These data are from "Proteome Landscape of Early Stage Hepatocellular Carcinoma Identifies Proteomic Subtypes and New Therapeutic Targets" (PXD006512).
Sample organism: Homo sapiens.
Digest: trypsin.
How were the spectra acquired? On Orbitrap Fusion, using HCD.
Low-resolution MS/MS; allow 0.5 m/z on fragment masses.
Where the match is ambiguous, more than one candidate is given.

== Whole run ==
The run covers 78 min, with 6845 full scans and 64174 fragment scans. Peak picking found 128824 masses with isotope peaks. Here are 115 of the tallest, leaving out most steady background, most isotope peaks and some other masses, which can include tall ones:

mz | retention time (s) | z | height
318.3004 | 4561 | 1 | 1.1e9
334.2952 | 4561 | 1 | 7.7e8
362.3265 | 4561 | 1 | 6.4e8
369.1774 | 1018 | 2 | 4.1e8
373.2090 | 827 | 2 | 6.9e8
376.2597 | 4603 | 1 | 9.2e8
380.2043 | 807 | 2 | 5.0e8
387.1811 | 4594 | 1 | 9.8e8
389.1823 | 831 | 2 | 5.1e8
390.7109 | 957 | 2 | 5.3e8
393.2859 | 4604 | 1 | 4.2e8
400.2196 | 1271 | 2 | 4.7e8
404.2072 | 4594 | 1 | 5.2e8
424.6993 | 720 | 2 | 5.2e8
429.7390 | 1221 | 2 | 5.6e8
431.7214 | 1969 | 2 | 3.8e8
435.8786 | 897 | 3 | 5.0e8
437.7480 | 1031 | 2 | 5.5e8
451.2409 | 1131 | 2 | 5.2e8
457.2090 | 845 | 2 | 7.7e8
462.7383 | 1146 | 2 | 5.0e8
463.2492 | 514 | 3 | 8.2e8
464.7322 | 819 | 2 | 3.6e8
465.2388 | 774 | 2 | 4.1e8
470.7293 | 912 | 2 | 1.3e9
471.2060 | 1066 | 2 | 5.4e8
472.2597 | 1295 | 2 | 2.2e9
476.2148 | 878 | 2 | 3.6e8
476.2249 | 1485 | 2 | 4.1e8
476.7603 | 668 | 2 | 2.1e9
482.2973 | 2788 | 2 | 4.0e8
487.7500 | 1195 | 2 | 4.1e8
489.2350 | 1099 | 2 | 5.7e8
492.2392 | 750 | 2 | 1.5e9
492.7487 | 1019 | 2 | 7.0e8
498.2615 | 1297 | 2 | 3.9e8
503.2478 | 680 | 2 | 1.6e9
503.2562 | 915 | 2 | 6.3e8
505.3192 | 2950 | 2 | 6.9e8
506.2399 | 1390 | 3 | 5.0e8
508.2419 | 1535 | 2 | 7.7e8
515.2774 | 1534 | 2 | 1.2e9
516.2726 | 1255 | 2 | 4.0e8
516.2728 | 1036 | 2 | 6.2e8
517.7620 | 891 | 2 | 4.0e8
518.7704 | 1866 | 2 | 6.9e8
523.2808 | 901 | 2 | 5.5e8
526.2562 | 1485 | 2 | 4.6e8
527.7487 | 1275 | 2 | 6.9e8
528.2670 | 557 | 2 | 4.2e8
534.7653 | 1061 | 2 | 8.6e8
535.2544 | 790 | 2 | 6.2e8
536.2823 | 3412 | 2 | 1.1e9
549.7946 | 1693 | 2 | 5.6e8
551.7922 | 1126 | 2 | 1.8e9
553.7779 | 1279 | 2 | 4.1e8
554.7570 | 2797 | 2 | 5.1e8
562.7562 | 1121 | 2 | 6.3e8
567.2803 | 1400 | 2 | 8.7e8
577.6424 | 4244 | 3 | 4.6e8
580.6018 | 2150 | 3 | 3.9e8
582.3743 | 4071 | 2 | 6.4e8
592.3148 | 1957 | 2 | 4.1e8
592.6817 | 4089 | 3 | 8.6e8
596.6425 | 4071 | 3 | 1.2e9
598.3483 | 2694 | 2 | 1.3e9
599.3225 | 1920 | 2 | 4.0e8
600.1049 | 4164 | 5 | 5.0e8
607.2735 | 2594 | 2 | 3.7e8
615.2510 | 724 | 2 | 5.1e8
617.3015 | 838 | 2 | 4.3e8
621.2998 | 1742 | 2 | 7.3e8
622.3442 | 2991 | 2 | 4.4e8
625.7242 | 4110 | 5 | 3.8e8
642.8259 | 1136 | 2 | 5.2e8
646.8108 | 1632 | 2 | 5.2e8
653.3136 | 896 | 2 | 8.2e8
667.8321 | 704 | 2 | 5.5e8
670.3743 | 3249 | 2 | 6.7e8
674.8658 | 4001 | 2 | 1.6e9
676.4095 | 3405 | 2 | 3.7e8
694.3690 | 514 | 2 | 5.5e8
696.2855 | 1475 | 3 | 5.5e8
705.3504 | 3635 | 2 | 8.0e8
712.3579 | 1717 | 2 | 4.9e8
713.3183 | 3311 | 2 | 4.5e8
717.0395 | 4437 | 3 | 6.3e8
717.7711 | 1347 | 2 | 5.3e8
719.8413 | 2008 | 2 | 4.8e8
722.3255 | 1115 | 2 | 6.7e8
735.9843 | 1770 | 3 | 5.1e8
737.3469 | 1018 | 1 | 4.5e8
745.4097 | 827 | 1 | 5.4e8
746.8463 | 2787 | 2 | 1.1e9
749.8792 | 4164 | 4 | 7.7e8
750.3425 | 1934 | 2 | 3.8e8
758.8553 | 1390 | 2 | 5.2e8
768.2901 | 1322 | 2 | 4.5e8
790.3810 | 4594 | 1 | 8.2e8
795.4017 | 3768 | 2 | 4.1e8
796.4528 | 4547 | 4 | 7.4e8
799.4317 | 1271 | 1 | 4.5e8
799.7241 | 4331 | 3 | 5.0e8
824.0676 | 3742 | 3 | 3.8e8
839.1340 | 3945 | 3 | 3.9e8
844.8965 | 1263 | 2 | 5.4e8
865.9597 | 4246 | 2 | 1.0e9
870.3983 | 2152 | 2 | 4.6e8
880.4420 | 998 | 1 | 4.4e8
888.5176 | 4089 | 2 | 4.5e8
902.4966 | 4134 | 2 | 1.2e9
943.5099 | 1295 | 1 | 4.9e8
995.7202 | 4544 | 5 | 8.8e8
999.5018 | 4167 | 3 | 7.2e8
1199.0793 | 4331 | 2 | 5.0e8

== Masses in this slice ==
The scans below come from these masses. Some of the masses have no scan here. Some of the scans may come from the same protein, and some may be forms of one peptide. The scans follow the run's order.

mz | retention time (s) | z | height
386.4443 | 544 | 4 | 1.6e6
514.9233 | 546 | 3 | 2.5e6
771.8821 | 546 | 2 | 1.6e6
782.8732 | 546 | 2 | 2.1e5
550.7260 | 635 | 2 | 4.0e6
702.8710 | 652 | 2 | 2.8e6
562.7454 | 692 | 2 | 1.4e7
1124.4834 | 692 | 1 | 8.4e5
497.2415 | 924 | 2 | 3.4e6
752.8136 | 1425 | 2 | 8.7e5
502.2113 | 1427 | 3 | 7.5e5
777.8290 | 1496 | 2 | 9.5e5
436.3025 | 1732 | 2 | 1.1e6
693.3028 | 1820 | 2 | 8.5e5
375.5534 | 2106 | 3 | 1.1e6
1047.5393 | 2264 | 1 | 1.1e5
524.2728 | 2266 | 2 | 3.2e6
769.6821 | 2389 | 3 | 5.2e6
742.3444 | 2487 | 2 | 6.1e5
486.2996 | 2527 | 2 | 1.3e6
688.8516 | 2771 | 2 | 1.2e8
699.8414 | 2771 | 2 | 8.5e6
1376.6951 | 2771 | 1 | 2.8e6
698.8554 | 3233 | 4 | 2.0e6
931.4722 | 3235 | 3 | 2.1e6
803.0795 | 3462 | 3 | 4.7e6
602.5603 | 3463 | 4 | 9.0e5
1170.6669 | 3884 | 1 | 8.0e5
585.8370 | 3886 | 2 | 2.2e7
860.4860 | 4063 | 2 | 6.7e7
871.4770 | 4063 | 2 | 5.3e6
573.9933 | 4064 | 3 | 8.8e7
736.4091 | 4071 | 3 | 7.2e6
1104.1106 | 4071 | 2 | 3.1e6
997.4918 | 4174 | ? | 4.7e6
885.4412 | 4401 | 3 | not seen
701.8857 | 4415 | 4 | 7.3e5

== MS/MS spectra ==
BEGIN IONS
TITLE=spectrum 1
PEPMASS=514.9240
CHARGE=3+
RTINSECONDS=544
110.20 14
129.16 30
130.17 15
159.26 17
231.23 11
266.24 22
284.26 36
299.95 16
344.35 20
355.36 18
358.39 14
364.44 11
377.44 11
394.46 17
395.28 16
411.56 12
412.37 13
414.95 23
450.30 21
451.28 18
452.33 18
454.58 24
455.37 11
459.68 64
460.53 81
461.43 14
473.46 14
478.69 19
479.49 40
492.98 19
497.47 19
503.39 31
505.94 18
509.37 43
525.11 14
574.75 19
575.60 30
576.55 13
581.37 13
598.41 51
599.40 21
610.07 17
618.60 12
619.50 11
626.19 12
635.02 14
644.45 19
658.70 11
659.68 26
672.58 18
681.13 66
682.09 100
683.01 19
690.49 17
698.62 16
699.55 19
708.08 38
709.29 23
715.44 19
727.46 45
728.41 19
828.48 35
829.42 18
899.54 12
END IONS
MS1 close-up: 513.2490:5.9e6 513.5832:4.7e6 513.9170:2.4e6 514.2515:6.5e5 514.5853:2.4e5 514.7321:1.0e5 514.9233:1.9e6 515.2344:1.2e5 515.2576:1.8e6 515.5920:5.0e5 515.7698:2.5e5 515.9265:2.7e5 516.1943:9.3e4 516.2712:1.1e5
Peptide: KKEEEATEWQHK
Certainty: confident
Could also be: nothing close
Matched peaks: y2 at 284.26; y3 at 412.37; y4 at 598.41; y5 at 727.46; y5^2 at 364.44; y6 at 828.48; y6^2 at 414.95; y7 at 899.54; y7^2 at 450.30; y11^2 at 708.08; b5 at 644.45; b6 at 715.44; b8^2 at 473.46; y2-H2O at 266.24; y4-NH3 at 581.37; y1-H2O or b2^2 at 129.16; b6^2 or a3 at 358.39; precursor-H2O^3 at 509.37; immonium H at 110.20; immonium W at 159.26; y4 iso1 at 599.40; y5 iso1 at 728.41; y6 iso1 at 829.42

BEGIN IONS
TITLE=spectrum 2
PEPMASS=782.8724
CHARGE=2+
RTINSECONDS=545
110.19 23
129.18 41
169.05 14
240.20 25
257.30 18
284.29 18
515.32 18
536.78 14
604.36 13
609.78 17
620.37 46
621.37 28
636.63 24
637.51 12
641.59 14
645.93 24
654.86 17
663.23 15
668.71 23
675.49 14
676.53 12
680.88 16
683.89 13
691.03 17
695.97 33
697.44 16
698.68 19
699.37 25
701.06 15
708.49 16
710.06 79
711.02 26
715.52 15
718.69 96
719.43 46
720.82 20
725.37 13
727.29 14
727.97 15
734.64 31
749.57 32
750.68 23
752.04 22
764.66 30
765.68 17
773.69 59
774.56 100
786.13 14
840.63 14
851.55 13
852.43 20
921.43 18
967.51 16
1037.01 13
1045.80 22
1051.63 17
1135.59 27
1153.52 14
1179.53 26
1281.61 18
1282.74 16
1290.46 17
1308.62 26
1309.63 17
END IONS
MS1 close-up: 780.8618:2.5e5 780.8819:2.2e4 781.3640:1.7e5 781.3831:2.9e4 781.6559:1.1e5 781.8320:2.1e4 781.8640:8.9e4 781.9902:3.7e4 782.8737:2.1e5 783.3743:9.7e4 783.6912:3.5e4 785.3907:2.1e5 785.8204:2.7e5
Relative to scan 1, this peptide measures about 21.98 Da heavier. The peaks in common include that scan's b6 and y2. Shifted by that mass, divided by the ion's charge: that scan's y5 to 749.57, y7 to 921.43, y11^2 to 718.69.
Peptide: KKEEEATEWQHK plus a sodium ion in place of a proton (+21.982 Da), site not determined
Certainty: fairly confident
Could also be: nothing close
Matched peaks: y2 at 284.29; y5 at 749.57; y7 at 921.43; y9 at 1179.53; y10 at 1308.62; y10^2 at 654.86; y11^2 at 718.69; b2 at 257.30; b4 at 515.32; b6 at 715.52; b8 at 967.51; b9 at 1153.52; b10 at 1281.61; b10^2 at 641.59; y1-H2O at 129.18; b2-NH3 at 240.20; b6-H2O at 697.44; b9-H2O at 1135.59; b11^2 or y11-H2O^2 at 710.06; precursor-H2O^2 at 773.69; immonium H at 110.19; b10 iso1 at 1282.74; y10 iso1 at 1309.63

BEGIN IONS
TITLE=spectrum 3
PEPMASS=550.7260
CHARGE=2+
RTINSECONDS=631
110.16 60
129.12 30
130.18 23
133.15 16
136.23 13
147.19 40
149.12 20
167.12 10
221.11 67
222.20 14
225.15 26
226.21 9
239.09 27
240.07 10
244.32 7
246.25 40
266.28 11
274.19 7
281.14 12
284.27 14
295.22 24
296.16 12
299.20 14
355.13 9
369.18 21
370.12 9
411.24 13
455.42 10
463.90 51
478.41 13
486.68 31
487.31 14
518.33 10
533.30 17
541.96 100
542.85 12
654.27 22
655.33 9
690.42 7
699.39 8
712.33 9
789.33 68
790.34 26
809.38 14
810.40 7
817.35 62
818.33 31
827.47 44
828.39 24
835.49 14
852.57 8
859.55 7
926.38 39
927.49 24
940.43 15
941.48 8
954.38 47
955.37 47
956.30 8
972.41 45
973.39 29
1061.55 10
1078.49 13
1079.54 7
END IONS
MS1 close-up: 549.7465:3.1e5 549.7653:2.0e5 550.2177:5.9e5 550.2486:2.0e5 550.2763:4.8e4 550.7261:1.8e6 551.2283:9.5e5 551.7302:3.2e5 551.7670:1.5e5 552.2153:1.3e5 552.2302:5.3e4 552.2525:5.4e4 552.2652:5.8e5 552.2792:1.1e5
Peptide: C(cam)LDENYHK + a sodium ion in place of a proton (+21.982 Da) (site open)
Certainty: fairly confident
Could also be: nothing close
Matched peaks: y1 at 147.19; y2 at 284.27; y4^2 at 281.14; y5 at 690.42; y6 at 827.47; y7 at 940.43; b2 at 274.19; b3 at 411.24; b5 at 654.27; b6 at 817.35; b7 at 954.38; y1-H2O at 129.12; y2-H2O at 266.28; y6-H2O at 809.38; a1 at 133.15; a2 at 246.25; precursor-H2O^2 at 541.96; immonium H at 110.16; immonium Y at 136.23; b5 iso1 at 655.33; b6 iso1 at 818.33; y6 iso1 at 828.39; y7 iso1 at 941.48

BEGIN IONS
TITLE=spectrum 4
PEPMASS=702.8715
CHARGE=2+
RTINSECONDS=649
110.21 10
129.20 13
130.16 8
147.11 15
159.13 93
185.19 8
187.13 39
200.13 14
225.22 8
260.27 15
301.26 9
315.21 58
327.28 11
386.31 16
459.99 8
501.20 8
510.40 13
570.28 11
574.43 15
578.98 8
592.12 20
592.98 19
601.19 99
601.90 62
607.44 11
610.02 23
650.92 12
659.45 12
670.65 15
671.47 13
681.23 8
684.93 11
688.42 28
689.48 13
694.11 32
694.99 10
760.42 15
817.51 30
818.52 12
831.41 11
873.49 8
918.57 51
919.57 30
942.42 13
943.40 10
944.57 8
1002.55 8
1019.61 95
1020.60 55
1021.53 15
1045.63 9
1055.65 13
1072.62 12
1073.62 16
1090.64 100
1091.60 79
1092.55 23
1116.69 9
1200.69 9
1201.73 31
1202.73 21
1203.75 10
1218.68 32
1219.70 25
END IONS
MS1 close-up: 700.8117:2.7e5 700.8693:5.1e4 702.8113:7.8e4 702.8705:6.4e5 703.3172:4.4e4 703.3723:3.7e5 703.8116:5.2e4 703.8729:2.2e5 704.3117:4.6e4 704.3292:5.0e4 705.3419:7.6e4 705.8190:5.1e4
Peptide: SVQATTENK(cam)ELK
Certainty: leaning
Could also be: nothing close
Matched peaks: y1 at 147.11; y2 at 260.27; y4 at 574.43; y5 at 688.42; y6 at 817.51; y7 at 918.57; y7^2 at 459.99; y8 at 1019.61; y8^2 at 510.40; y9 at 1090.64; y10 at 1218.68; y10^2 at 610.02; y11^2 at 659.45; b2 at 187.13; b3 at 315.21; b4 at 386.31; b8 at 831.41; y1-H2O at 129.20; y8-NH3 at 1002.55; y8-H2O^2 at 501.20; y9-H2O at 1072.62; y9-NH3 at 1073.62; y10-H2O at 1200.69; b6-H2O at 570.28; a2 at 159.13; precursor-H2O^2 at 694.11; y5 iso1 at 689.48; y6 iso1 at 818.52; y7 iso1 at 919.57; y8 iso1 at 1020.60; y9 iso1 at 1091.60; y10 iso1 at 1219.70

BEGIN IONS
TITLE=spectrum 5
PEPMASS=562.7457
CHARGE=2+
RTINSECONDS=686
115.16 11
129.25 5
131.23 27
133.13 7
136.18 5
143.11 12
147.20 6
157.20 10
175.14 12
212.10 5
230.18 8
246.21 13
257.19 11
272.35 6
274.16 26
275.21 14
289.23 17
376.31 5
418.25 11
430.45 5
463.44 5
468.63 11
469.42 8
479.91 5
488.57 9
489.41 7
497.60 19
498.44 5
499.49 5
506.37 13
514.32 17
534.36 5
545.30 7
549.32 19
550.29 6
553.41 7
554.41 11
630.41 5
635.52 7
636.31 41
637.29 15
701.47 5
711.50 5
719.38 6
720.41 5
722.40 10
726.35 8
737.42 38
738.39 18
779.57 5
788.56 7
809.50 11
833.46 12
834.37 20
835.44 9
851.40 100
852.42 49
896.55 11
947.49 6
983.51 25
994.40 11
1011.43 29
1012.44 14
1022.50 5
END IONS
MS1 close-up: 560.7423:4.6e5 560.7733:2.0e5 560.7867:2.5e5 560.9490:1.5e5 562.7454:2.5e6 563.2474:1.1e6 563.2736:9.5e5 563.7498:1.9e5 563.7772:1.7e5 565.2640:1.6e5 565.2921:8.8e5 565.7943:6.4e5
Peptide: LC(cam)NTSMENR
Certainty: confident
Could also be: nothing close
Matched peaks: y1 at 175.14; y2 at 289.23; y3 at 418.25; y4 at 549.32; y5 at 636.31; y6 at 737.42; y7 at 851.40; y8 at 1011.43; y8^2 at 506.37; b2 at 274.16; y1-H2O at 157.20; y6-H2O at 719.38; y7-H2O at 833.46; y7-NH3 at 834.37; y8-NH3 at 994.40; a2 at 246.21; y4 iso1 at 550.29; y5 iso1 at 637.29; y6 iso1 at 738.39; y7-NH3 iso1 at 835.44; y7 iso1 at 852.42; y8 iso1 at 1012.44

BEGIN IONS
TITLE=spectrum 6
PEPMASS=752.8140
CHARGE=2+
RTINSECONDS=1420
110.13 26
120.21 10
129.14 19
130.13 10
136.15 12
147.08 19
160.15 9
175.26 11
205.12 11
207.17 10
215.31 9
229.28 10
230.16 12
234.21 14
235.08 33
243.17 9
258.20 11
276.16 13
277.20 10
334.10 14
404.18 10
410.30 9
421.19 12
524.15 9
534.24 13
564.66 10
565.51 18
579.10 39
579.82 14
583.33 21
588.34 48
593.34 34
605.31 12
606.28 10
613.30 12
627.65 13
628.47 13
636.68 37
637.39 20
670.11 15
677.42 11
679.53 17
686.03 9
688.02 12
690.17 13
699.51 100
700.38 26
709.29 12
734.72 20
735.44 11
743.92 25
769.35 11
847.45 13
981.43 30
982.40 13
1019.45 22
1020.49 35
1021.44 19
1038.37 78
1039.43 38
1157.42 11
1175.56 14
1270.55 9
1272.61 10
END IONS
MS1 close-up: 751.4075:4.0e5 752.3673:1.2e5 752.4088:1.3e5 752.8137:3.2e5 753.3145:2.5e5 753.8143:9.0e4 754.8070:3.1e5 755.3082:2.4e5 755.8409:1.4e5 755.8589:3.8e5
Peptide: MTPHGPDADC(cam)FEK
Certainty: confident
Could also be: nothing close
Matched peaks: y1 at 147.08; y2 at 276.16; y4 at 583.33; y6 at 769.35; y8 at 981.43; y9 at 1038.37; y10 at 1175.56; y10^2 at 588.34; y11 at 1272.61; y11^2 at 636.68; b5 at 524.15; y1-H2O at 129.14; y2-H2O at 258.20; y10-H2O at 1157.42; a2 at 205.12; precursor-H2O^2 at 743.92; immonium H at 110.13; immonium F at 120.21; y8 iso1 at 982.40; y9 iso1 at 1039.43

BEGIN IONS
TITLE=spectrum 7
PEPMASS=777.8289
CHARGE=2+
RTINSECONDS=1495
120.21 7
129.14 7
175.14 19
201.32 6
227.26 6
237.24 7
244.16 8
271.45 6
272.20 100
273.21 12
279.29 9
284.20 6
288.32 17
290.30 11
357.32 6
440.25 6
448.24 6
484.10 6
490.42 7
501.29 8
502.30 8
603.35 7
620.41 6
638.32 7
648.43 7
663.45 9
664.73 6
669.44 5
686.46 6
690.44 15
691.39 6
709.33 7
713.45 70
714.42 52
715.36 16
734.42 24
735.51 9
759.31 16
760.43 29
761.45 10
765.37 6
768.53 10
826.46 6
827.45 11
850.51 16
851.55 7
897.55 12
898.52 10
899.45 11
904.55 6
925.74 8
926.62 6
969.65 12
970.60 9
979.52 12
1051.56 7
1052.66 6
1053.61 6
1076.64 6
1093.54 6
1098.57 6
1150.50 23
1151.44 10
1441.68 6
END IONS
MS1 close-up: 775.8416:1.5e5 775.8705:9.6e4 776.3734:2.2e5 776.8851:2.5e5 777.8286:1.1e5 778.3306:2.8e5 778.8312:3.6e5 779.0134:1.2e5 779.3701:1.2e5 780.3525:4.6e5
Peptide: ISGFGNEC(cam)SSEDPR
Certainty: confident
Could also be: nothing close
Matched peaks: y1 at 175.14; y2 at 272.20; y5 at 603.35; y6 at 690.44; y7 at 850.51; y8 at 979.52; y8^2 at 490.42; y9 at 1093.54; y10 at 1150.50; y13 at 1441.68; b2 at 201.32; immonium F at 120.21; y6 iso1 at 691.39; y7 iso1 at 851.55; y10 iso1 at 1151.44

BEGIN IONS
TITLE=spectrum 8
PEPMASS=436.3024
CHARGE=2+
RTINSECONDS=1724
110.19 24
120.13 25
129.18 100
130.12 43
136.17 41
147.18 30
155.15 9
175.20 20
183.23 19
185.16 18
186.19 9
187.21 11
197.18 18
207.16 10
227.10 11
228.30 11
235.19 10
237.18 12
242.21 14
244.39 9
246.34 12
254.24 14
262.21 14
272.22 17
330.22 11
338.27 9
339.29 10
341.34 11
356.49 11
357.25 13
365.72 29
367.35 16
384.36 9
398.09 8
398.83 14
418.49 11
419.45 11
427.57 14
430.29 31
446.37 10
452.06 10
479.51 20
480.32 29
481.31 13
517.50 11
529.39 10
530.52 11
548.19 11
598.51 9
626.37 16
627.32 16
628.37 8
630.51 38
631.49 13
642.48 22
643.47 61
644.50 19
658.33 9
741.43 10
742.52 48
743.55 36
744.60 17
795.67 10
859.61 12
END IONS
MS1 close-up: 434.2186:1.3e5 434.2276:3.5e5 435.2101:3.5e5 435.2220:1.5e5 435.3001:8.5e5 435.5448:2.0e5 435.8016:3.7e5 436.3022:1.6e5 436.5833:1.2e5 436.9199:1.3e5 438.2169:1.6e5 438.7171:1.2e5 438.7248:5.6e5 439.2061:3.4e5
Peptide: KLLASLVK
Certainty: fairly confident
Could also be: nothing close
Matched peaks: y1 at 147.18; y2 at 246.34; y4 at 446.37; y5 at 517.50; y6 at 630.51; y7 at 743.55; b2 at 242.21; b6 at 626.37; y1-H2O at 129.18; y2-H2O at 228.30; y3-H2O at 341.34; b3-NH3 at 338.27; precursor-H2O^2 at 427.57; y6 iso1 at 631.49; y7 iso1 at 744.60

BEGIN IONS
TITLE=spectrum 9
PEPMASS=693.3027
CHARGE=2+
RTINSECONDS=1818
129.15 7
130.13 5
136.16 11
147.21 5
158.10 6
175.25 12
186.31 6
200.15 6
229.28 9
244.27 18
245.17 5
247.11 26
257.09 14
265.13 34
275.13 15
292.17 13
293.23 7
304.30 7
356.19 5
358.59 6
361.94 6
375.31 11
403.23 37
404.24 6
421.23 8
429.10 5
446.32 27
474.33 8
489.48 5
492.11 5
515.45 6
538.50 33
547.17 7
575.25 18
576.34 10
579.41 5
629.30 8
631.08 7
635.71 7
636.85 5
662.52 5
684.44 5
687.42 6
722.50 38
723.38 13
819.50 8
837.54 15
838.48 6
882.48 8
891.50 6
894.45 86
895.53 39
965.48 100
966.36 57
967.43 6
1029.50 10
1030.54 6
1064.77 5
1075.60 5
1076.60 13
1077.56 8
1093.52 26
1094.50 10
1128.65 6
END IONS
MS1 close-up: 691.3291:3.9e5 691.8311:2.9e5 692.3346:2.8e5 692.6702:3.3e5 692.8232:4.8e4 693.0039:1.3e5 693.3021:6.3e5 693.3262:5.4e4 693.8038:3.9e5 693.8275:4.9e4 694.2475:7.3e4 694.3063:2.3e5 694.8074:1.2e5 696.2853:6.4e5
Peptide: EYQAGDFEAAER
Certainty: confident
Could also be: nothing close
Matched peaks: y1 at 175.25; y2 at 304.30; y3 at 375.31; y4 at 446.32; y5 at 575.25; y6 at 722.50; y6^2 at 361.94; y7 at 837.54; y8 at 894.45; y9 at 965.48; y10 at 1093.52; b2 at 293.23; b3 at 421.23; y1-NH3 at 158.10; y7-H2O at 819.50; y10-H2O at 1075.60; y10-NH3 at 1076.60; y10-H2O^2 at 538.50; b2-H2O at 275.13; b3-H2O at 403.23; a2 at 265.13; precursor-H2O^2 at 684.44; immonium Y at 136.16; y6 iso1 at 723.38; y7 iso1 at 838.48; y8 iso1 at 895.53; y9 iso1 at 966.36; y10-NH3 iso1 at 1077.56; y10 iso1 at 1094.50

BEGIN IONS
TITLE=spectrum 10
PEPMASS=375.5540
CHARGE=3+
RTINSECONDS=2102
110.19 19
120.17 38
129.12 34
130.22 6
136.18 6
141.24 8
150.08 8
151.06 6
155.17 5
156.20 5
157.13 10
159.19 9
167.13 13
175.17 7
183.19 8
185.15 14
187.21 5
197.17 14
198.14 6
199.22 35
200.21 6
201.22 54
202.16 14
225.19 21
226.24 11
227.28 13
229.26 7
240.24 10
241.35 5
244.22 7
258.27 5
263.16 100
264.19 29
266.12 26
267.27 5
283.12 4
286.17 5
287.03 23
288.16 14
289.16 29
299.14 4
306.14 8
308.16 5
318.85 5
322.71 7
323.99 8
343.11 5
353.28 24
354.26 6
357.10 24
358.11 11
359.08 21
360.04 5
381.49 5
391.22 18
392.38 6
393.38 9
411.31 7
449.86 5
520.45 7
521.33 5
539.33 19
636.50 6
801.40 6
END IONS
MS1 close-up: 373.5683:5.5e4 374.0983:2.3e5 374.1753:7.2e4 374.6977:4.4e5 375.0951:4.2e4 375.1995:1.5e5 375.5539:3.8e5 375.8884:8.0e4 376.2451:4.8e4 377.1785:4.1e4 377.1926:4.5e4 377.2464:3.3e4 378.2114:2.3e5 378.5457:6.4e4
Peptide: ILPSVSHKPF
Certainty: confident
Could also be: nothing close
Matched peaks: y2 at 263.16; y3 at 391.22; y5^2 at 308.16; y7 at 801.40; y8^2 at 449.86; b2 at 227.28; b4 at 411.31; a2 at 199.22; immonium H at 110.19; immonium F at 120.17; y3 iso1 at 392.38

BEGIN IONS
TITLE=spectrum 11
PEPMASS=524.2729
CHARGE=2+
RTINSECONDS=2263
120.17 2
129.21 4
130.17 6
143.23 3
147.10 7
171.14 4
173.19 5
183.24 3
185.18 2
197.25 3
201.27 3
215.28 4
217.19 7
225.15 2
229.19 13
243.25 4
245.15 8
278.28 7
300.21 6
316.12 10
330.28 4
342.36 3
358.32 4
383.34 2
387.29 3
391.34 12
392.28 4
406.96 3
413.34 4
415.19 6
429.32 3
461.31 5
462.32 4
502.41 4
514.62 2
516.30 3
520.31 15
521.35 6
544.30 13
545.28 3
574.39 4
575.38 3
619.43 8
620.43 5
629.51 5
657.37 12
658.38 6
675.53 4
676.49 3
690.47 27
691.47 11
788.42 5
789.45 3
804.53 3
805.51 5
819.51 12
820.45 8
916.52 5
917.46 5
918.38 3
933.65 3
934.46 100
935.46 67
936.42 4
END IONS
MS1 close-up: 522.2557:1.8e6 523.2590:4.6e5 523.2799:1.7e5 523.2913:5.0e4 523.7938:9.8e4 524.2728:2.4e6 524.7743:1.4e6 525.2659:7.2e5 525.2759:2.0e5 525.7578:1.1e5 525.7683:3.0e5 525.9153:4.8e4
Peptide: IN(deam)EAVELMK
Certainty: confident
Could also be: nothing close
Matched peaks: y1 at 147.10; y2 at 278.28; y3 at 391.34; y4 at 520.31; y5 at 619.43; y6 at 690.47; y7 at 819.51; y8 at 934.46; b2 at 229.19; b3 at 358.32; b4 at 429.32; b6 at 657.37; y1-H2O at 129.21; y1-NH3 at 130.17; y4-H2O at 502.41; y8-H2O at 916.52; y8-NH3 at 917.46; a2 at 201.27; a3 at 330.28; y3 iso1 at 392.28; y4 iso1 at 521.35; b6 iso1 at 658.38; y6 iso1 at 691.47; y7 iso1 at 820.45; y8-NH3 iso1 at 918.38; y8 iso1 at 935.46

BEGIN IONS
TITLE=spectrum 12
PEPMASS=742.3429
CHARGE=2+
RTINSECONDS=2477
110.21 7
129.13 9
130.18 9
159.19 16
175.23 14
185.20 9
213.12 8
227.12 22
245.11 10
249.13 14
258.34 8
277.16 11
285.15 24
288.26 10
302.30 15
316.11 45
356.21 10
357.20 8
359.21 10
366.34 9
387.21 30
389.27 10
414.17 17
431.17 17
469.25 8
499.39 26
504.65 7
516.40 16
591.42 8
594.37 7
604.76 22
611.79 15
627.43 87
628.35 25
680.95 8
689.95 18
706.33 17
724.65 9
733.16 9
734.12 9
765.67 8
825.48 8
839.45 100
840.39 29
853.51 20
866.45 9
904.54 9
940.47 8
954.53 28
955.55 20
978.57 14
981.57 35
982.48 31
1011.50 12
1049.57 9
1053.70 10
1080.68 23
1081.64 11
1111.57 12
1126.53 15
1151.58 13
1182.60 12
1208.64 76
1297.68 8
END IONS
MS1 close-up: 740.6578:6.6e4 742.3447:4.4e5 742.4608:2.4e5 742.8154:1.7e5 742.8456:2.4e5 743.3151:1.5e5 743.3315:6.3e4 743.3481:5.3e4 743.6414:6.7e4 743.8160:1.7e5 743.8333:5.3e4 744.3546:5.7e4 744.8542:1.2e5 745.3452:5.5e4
Peptide: WDEVDPDPNQLR
Certainty: confident
Could also be: nothing close
Matched peaks: y1 at 175.23; y2 at 288.26; y5 at 627.43; y7 at 839.45; y8 at 954.53; y9 at 1053.70; y10 at 1182.60; y11 at 1297.68; b2 at 302.30; b3 at 431.17; y5 iso1 at 628.35; y7 iso1 at 840.39; y8 iso1 at 955.55

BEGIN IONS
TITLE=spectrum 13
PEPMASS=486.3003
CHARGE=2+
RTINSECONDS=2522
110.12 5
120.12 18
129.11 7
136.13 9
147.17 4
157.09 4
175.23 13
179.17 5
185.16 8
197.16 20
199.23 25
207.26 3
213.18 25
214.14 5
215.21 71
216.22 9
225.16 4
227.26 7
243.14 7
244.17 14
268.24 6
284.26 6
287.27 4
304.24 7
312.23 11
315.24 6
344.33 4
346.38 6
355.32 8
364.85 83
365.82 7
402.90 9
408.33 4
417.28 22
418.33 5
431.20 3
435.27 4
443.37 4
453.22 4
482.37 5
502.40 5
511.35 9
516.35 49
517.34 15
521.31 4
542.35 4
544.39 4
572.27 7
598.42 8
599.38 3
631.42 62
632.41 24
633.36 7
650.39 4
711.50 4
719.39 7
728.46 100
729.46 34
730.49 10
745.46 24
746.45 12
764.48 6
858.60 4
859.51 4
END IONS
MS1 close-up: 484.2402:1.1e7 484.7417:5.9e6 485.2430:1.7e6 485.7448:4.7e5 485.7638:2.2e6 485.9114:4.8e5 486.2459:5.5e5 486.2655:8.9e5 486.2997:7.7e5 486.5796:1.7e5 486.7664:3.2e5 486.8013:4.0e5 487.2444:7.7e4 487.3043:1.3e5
Peptide: IIFSPVAPK
Certainty: fairly confident
Could also be: nothing close
Matched peaks: y1 at 147.17; y2 at 244.17; y3 at 315.24; y5 at 511.35; y6 at 598.42; y7 at 745.46; y8 at 858.60; b7 at 728.46; y1-H2O at 129.11; b4-H2O at 443.37; a2 at 199.23; a3 at 346.38; immonium F at 120.12; y6 iso1 at 599.38; b7 iso1 at 729.46; y7 iso1 at 746.45

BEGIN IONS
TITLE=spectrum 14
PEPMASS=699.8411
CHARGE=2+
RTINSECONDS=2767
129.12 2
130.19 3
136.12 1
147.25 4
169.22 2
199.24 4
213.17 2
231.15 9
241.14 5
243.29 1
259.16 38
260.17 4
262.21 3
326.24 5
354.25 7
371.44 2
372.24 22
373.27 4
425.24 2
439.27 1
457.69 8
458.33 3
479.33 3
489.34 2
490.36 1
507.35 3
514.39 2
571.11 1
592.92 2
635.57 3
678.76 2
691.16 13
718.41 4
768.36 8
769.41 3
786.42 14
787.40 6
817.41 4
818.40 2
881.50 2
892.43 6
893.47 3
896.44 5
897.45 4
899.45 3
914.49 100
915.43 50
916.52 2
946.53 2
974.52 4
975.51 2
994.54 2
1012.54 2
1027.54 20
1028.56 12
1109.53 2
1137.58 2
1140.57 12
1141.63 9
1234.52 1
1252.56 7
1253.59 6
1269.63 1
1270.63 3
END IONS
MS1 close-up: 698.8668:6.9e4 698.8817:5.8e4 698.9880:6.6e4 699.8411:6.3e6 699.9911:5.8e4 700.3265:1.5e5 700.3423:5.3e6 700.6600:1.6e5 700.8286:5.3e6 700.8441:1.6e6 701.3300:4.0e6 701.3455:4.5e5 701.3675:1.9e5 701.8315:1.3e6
Peptide: EEIIPVAAEYDK and a sodium ion in place of a proton (+21.982 Da), position not fixed by the fragments
Certainty: fairly confident
Could also be: nothing close
Matched peaks: y1 at 147.25; y2 at 262.21; y3 at 425.24; y6 at 718.41; y7 at 817.41; y8 at 914.49; y8^2 at 457.69; y9 at 1027.54; y10 at 1140.57; y11^2 at 635.57; b2 at 259.16; b3 at 372.24; b9 at 974.52; b10 at 1137.58; y1-H2O at 129.12; y1-NH3 at 130.19; y8-H2O at 896.44; b2-H2O at 241.14; b3-H2O at 354.25; a2 at 231.15; precursor-H2O^2 at 691.16; immonium Y at 136.12; b3 iso1 at 373.27; y7 iso1 at 818.40; y8 iso1 at 915.43; b9 iso1 at 975.51; y9 iso1 at 1028.56; y10 iso1 at 1141.63

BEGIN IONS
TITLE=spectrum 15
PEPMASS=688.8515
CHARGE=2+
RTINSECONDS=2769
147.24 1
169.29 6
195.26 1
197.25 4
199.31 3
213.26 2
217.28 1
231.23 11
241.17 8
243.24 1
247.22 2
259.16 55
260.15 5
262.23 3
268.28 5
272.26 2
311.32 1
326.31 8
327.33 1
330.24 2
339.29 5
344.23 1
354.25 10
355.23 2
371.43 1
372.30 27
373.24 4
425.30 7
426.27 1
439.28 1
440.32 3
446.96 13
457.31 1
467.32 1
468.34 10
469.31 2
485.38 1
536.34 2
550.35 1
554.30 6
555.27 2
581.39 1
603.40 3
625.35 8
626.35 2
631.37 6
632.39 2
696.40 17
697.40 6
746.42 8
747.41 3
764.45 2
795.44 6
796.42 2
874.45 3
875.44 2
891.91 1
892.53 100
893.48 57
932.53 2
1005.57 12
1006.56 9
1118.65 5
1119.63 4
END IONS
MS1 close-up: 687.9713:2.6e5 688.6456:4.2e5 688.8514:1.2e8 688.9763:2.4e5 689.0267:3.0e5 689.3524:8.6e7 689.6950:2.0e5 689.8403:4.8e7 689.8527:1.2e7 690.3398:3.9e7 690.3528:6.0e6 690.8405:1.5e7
Compared with scan 14, this peptide measures about 21.98 Da lighter. The peaks in common include that scan's b2, b3, y2 and y3. Moved by the same mass, divided by the ion's charge: scan 14's y6 to 696.40, y7 to 795.44, y8 to 892.53, y8^2 to 446.96, y9 to 1005.57.
Peptide: EEIIPVAAEYDK
Certainty: confident
Could also be: nothing close
Matched peaks: y2 at 262.23; y3 at 425.30; y4 at 554.30; y5 at 625.35; y6 at 696.40; y7 at 795.44; y8 at 892.53; y8^2 at 446.96; y9 at 1005.57; y10 at 1118.65; b2 at 259.16; b3 at 372.30; y8-H2O at 874.45; b2-H2O at 241.17; b3-H2O at 354.25; b4-NH3 at 468.34; a2 at 231.23; b3-H2O iso1 at 355.23; b3 iso1 at 373.24; y3 iso1 at 426.27; b4-NH3 iso1 at 469.31; y4 iso1 at 555.27; y5 iso1 at 626.35; y6 iso1 at 697.40; y7 iso1 at 796.42; y8 iso1 at 893.48; y9 iso1 at 1006.56; y10 iso1 at 1119.63

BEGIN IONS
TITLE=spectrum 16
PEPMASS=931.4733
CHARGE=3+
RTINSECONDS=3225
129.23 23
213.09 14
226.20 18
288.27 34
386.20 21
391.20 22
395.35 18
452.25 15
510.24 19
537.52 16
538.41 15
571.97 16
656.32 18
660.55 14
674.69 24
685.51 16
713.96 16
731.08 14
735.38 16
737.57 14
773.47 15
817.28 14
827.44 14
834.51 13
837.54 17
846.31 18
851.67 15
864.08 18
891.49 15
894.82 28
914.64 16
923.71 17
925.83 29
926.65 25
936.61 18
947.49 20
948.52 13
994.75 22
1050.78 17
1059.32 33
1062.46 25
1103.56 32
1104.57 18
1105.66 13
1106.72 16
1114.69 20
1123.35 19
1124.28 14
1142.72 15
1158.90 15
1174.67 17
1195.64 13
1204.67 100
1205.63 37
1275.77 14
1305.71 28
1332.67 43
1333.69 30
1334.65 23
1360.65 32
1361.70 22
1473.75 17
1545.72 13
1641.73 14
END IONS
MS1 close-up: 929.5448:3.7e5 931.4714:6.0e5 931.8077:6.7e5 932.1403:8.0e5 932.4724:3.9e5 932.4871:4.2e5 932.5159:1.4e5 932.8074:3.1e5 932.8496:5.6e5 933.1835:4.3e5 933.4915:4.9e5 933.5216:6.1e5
Peptide: C(cam)PKPVIAAVHGGC(cam)IGGGVDLVTAC(cam)DIR
Certainty: confident
Could also be: nothing close
Matched peaks: y2 at 288.27; y6 at 735.38; y7 at 834.51; y8 at 947.49; y9 at 1062.46; y12 at 1275.77; y13 at 1332.67; b3 at 386.20; b8 at 837.54; b9 at 936.61; b10^2 at 537.52; b13^2 at 674.69; b14^2 at 731.08; b19^2 at 923.71; b19-H2O^2 at 914.64; precursor-H2O^3 at 925.83; y8 iso1 at 948.52; y13 iso1 at 1333.69

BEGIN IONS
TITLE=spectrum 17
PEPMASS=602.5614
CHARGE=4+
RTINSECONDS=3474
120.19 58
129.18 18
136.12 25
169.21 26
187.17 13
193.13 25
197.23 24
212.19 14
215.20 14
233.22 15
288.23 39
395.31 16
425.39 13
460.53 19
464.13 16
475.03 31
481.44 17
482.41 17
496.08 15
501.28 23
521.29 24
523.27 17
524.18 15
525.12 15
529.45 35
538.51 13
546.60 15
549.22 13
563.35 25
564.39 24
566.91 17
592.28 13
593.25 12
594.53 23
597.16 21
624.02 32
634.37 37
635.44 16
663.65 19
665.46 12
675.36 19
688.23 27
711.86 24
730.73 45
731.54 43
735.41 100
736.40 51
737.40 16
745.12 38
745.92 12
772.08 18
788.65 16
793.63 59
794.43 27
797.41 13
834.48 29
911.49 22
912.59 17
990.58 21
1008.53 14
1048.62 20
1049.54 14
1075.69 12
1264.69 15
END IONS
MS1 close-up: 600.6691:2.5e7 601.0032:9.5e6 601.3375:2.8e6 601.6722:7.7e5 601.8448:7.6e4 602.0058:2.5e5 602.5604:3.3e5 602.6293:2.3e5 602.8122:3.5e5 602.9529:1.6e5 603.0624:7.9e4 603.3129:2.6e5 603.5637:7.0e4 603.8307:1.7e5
Relative to scan 16, the neutral mass is about 385.18 Da lighter. Shared peaks include scan 16's y2, y6 and y7. Moved by the same mass, divided by the ion's charge: that scan's b14^2 to 538.51 (b11^2 here), b19^2 to 730.73 (b16^2 here).
Peptide: PVIAAVHGGC(cam)IGGGVDLVTAC(cam)DIR
Certainty: confident
Could also be: nothing close
Matched peaks: y2 at 288.23; y4 at 563.35; y5 at 634.37; y6 at 735.41; y7 at 834.48; b2 at 197.23; b11 at 1075.69; b11^2 at 538.51; b12^2 at 566.91; b14^2 at 624.02; b16^2 at 730.73; a2 at 169.21; y5 iso1 at 635.44; y6 iso1 at 736.40

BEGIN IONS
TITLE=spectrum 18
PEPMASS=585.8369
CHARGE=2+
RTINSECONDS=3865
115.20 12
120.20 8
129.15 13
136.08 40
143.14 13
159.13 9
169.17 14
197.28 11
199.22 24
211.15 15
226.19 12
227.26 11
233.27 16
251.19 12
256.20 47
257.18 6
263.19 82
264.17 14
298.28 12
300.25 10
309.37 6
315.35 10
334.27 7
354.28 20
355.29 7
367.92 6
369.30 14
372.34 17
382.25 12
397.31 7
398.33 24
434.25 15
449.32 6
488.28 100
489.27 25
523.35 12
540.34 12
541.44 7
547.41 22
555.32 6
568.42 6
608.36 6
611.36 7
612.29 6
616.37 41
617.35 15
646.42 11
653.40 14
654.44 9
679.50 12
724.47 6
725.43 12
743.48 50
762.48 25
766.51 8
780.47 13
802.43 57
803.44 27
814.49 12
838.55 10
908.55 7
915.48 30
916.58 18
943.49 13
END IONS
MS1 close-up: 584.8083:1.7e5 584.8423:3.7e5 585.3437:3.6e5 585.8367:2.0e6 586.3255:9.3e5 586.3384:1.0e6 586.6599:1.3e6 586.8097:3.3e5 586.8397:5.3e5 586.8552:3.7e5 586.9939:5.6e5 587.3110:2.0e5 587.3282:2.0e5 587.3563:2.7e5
Peptide: AAILWKPGAPF
Certainty: confident
Could also be: nothing close
Matched peaks: y2 at 263.19; y3 at 334.27; y5 at 488.28; y6 at 616.37; y7 at 802.43; y8 at 915.48; b2 at 143.14; b3 at 256.20; b4 at 369.30; b5 at 555.32; b7 at 780.47; b9 at 908.55; b7-H2O at 762.48; a2 at 115.20; immonium F at 120.20; immonium W at 159.13; y5 iso1 at 489.27; y6 iso1 at 617.35; y7 iso1 at 803.44; y8 iso1 at 916.58

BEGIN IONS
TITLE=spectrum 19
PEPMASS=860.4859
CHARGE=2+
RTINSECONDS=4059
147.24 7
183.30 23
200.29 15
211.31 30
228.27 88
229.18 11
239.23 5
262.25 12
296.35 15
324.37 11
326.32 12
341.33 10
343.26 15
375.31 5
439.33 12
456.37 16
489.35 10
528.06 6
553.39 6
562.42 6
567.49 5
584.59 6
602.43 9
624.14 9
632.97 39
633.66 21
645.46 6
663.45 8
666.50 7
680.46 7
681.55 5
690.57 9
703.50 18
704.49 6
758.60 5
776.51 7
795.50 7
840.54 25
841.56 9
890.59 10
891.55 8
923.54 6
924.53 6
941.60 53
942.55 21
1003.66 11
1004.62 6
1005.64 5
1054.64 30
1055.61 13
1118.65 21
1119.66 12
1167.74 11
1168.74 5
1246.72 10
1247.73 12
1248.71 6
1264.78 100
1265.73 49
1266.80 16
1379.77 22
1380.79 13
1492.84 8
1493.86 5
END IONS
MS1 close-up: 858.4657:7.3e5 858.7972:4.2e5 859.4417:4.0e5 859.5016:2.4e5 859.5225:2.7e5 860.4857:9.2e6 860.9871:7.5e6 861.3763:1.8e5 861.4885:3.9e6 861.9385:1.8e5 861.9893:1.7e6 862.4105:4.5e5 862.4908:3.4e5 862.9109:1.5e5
Peptide: LNLDPLITHTLNLDK
Certainty: confident
Could also be: nothing close
Matched peaks: y1 at 147.24; y2 at 262.25; y3 at 375.31; y4 at 489.35; y5 at 602.43; y6 at 703.50; y7 at 840.54; y8 at 941.60; y9 at 1054.64; y9^2 at 528.06; y10 at 1167.74; y11 at 1264.78; y11^2 at 632.97; y12 at 1379.77; y12^2 at 690.57; y13 at 1492.84; b2 at 228.27; b3 at 341.33; b4 at 456.37; b5 at 553.39; b6 at 666.50; b10 at 1118.65; y8-H2O at 923.54; y8-NH3 at 924.53; y11-H2O at 1246.72; y11-NH3 at 1247.73; y11-H2O^2 at 624.14; b2-NH3 at 211.31; b3-NH3 at 324.37; b4-NH3 at 439.33; a2 at 200.29; y6 iso1 at 704.49; y7 iso1 at 841.56; y8 iso1 at 942.55; y9 iso1 at 1055.61; b10 iso1 at 1119.66; y10 iso1 at 1168.74; y11-NH3 iso1 at 1248.71; y11 iso1 at 1265.73; y12 iso1 at 1380.79; y13 iso1 at 1493.86

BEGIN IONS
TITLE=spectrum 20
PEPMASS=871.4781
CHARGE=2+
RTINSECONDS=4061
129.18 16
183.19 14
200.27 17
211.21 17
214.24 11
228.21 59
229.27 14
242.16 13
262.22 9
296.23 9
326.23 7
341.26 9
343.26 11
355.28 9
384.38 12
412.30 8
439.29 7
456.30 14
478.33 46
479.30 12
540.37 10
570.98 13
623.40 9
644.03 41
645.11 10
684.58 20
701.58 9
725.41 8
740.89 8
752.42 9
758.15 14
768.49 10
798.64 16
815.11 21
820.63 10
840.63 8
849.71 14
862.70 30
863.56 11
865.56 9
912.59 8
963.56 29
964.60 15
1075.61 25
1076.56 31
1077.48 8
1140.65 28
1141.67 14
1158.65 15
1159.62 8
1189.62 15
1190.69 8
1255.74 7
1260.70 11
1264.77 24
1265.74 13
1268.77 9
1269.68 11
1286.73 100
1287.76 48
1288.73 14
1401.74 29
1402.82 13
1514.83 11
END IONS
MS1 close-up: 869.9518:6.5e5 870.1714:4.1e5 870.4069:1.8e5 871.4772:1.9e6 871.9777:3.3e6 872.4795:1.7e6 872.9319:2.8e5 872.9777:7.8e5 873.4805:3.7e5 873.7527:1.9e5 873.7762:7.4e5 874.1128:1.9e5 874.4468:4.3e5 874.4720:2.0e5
Peptide: no reliable match

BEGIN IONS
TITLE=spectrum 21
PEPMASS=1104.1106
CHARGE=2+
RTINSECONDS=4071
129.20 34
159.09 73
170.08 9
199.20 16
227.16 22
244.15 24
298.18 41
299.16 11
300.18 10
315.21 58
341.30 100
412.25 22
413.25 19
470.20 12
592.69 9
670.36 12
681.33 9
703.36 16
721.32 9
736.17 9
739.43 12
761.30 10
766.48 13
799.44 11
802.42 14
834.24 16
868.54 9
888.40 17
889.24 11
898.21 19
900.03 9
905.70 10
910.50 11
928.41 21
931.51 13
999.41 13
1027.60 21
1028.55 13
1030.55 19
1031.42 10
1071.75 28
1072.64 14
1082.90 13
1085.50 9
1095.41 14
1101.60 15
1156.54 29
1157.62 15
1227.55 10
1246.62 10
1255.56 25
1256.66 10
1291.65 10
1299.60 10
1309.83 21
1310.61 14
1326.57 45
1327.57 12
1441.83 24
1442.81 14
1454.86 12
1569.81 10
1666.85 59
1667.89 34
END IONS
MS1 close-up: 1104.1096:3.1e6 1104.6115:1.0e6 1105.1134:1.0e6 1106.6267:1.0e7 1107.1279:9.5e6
Peptide: ILWKPGAPFSIEEVEVAPPK
Certainty: confident
Could also be: nothing close
Matched peaks: y2 at 244.15; y3 at 341.30; y4 at 412.25; y7 at 739.43; y8 at 868.54; y13 at 1441.83; y15 at 1569.81; y16 at 1666.85; y17^2 at 898.21; b2 at 227.16; b3 at 413.25; b7 at 766.48; b12^2 at 670.36; y1-H2O at 129.20; a2 at 199.20; y13^2 or y7-H2O at 721.32; precursor-H2O^2 at 1095.41; immonium W at 159.09; y13 iso1 at 1442.81; y16 iso1 at 1667.89

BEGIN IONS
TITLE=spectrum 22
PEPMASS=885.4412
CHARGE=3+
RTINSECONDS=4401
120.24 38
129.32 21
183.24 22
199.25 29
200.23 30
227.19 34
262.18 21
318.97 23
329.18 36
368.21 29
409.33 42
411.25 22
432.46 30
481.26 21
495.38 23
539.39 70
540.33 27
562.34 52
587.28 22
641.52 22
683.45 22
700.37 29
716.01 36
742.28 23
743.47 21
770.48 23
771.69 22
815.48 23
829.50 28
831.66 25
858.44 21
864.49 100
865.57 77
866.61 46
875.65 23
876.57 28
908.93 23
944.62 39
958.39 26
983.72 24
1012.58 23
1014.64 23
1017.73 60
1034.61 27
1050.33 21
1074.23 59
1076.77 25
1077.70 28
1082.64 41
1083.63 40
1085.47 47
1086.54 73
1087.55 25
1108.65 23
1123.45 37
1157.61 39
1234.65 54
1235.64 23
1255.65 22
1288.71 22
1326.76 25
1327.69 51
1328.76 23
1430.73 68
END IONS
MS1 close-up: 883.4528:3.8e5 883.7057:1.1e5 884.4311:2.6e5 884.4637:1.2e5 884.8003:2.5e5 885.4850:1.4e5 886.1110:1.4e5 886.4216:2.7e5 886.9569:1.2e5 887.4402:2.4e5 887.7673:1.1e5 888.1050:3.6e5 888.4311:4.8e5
Peptide: NFM(ox)VIN(deam)SVAFDHADPSIFTVLTAK
Certainty: leaning
Could also be: nothing close
Matched peaks: y3 at 318.97; y4 at 432.46; y10 at 1076.77; y13^2 at 700.37; y15^2 at 831.66; y19^2 at 1017.73; y20^2 at 1074.23; y21^2 at 1123.45; b2 at 262.18; b3 at 409.33; b11 at 1255.65; y2-H2O at 200.23; b15-H2O^2 at 829.50; immonium F at 120.24

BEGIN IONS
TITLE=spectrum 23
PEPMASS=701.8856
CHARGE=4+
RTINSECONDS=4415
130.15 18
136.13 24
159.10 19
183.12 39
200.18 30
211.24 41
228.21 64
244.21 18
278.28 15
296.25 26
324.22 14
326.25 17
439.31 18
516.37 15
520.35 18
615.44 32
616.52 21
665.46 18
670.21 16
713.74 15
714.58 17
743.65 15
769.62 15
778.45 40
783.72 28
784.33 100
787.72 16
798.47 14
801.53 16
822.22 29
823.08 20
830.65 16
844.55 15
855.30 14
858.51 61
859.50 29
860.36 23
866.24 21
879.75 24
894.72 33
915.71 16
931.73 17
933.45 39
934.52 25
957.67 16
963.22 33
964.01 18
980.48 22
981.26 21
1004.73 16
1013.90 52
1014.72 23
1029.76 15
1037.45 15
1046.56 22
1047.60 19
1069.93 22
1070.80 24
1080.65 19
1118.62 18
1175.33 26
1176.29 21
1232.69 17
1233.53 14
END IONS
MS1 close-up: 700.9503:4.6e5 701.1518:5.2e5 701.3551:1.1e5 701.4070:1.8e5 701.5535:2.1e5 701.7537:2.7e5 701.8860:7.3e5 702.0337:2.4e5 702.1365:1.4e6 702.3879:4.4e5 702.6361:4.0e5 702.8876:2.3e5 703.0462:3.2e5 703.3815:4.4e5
Against scan 19, this peptide measures about 1084.56 Da heavier. Shared peaks include scan 19's b2 and b10. Moved by the same mass, divided by the ion's charge: that scan's y11^2 to 1175.33 (y20^2 here), y12^2 to 1232.69 (y21^2 here).
Peptide: LNLDPLITHTLNLDK(cam)INEAVELMK
Certainty: leaning
Could also be: nothing close
Matched peaks: y2 at 278.28; y4 at 520.35; y8 at 933.45; y9 at 1046.56; y15^2 at 894.72; y16^2 at 963.22; y17^2 at 1013.90; y20^2 at 1175.33; y21^2 at 1232.69; y21^3 at 822.22; b2 at 228.21; b10 at 1118.62; y1-NH3 at 130.15; b3-NH3 at 324.22; b4-NH3 at 439.31; a2 at 200.18; b14-H2O^2 or y13-H2O^2 at 778.45; b14^2 or y13^2 at 787.72; y8 iso1 at 934.52

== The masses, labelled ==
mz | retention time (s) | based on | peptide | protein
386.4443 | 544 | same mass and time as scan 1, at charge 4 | KKEEEATEWQHK | RDX
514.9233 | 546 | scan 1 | KKEEEATEWQHK | RDX
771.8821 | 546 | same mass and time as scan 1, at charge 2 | KKEEEATEWQHK | RDX
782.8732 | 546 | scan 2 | KKEEEATEWQHK + a sodium ion in place of a proton (+21.982 Da) (site open) | RDX
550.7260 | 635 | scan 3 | C(cam)LDENYHK and a sodium ion in place of a proton (+21.982 Da), position not fixed by the fragments | HGD
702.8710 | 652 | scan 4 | SVQATTENK(cam)ELK (uncertain) | ECH1, if the peptide is right
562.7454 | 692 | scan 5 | LC(cam)NTSMENR | HGD
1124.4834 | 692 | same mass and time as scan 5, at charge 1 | LC(cam)NTSMENR | HGD
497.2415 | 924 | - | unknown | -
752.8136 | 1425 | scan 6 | MTPHGPDADC(cam)FEK | HGD
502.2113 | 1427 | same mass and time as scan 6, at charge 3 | MTPHGPDADC(cam)FEK | HGD
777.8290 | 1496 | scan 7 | ISGFGNEC(cam)SSEDPR | HGD
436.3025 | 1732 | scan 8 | KLLASLVK | TRIM28
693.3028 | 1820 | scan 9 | EYQAGDFEAAER | OGT
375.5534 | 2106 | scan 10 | ILPSVSHKPF | HGD
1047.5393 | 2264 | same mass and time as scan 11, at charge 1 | IN(deam)EAVELMK | ADH6
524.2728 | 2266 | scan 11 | IN(deam)EAVELMK | ADH6
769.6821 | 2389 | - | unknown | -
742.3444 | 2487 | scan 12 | WDEVDPDPNQLR | HGD
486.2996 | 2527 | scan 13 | IIFSPVAPK | OGT
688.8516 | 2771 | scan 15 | EEIIPVAAEYDK | ACADM
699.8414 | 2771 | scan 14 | EEIIPVAAEYDK, carrying a sodium ion in place of a proton (+21.982 Da) at an undetermined site | ACADM
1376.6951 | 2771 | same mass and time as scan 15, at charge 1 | EEIIPVAAEYDK | ACADM
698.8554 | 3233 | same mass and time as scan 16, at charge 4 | C(cam)PKPVIAAVHGGC(cam)IGGGVDLVTAC(cam)DIR | ECH1
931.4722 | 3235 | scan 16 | C(cam)PKPVIAAVHGGC(cam)IGGGVDLVTAC(cam)DIR | ECH1
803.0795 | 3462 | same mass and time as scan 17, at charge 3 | PVIAAVHGGC(cam)IGGGVDLVTAC(cam)DIR | ECH1
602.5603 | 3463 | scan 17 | PVIAAVHGGC(cam)IGGGVDLVTAC(cam)DIR | ECH1
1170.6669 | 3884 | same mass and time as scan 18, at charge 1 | AAILWKPGAPF | ADH6
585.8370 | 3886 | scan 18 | AAILWKPGAPF | ADH6
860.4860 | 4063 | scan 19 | LNLDPLITHTLNLDK | ADH6
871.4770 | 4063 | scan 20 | unknown | -
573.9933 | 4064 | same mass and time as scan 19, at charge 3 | LNLDPLITHTLNLDK | ADH6
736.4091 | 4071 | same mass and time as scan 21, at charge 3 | ILWKPGAPFSIEEVEVAPPK | ADH6
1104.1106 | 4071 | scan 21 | ILWKPGAPFSIEEVEVAPPK | ADH6
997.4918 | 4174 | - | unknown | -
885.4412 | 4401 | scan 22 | NFM(ox)VIN(deam)SVAFDHADPSIFTVLTAK (uncertain) | HGD, if the peptide is right
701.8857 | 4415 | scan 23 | LNLDPLITHTLNLDK(cam)INEAVELMK (uncertain) | ADH6, if the peptide is right

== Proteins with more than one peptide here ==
- Scans 3, 5, 6, 7, 10 and 12: 6 peptides of Homogentisate 1,2-dioxygenase (HGD, Q93099). These scans cover residues 7-20, 64-73, 85-96, 137-145, 368-380 and 418-425 of its 445 residues. Scan 22 may belong here too.
- Scans 9 and 13: 2 peptides of UDP-N-acetylglucosamine--peptide N-acetylglucosaminyltransferase 110 kDa subunit (OGT, O15294). These scans cover residues 31-42 and 900-908 of its 1046 residues.
- Scans 11, 18, 19 and 21: 4 peptides of Alcohol dehydrogenase 6 (ADH6, P28332). These scans cover residues 12-33 and 341-364 of its 368 residues. Scan 23 may belong here too.
- Scans 16 and 17: 2 peptides of Delta(3,5)-Delta(2,4)-dienoyl-CoA isomerase, mitochondrial (ECH1, Q13011). These scans cover residues 159-185 of its 328 residues. Scan 4 may belong here too.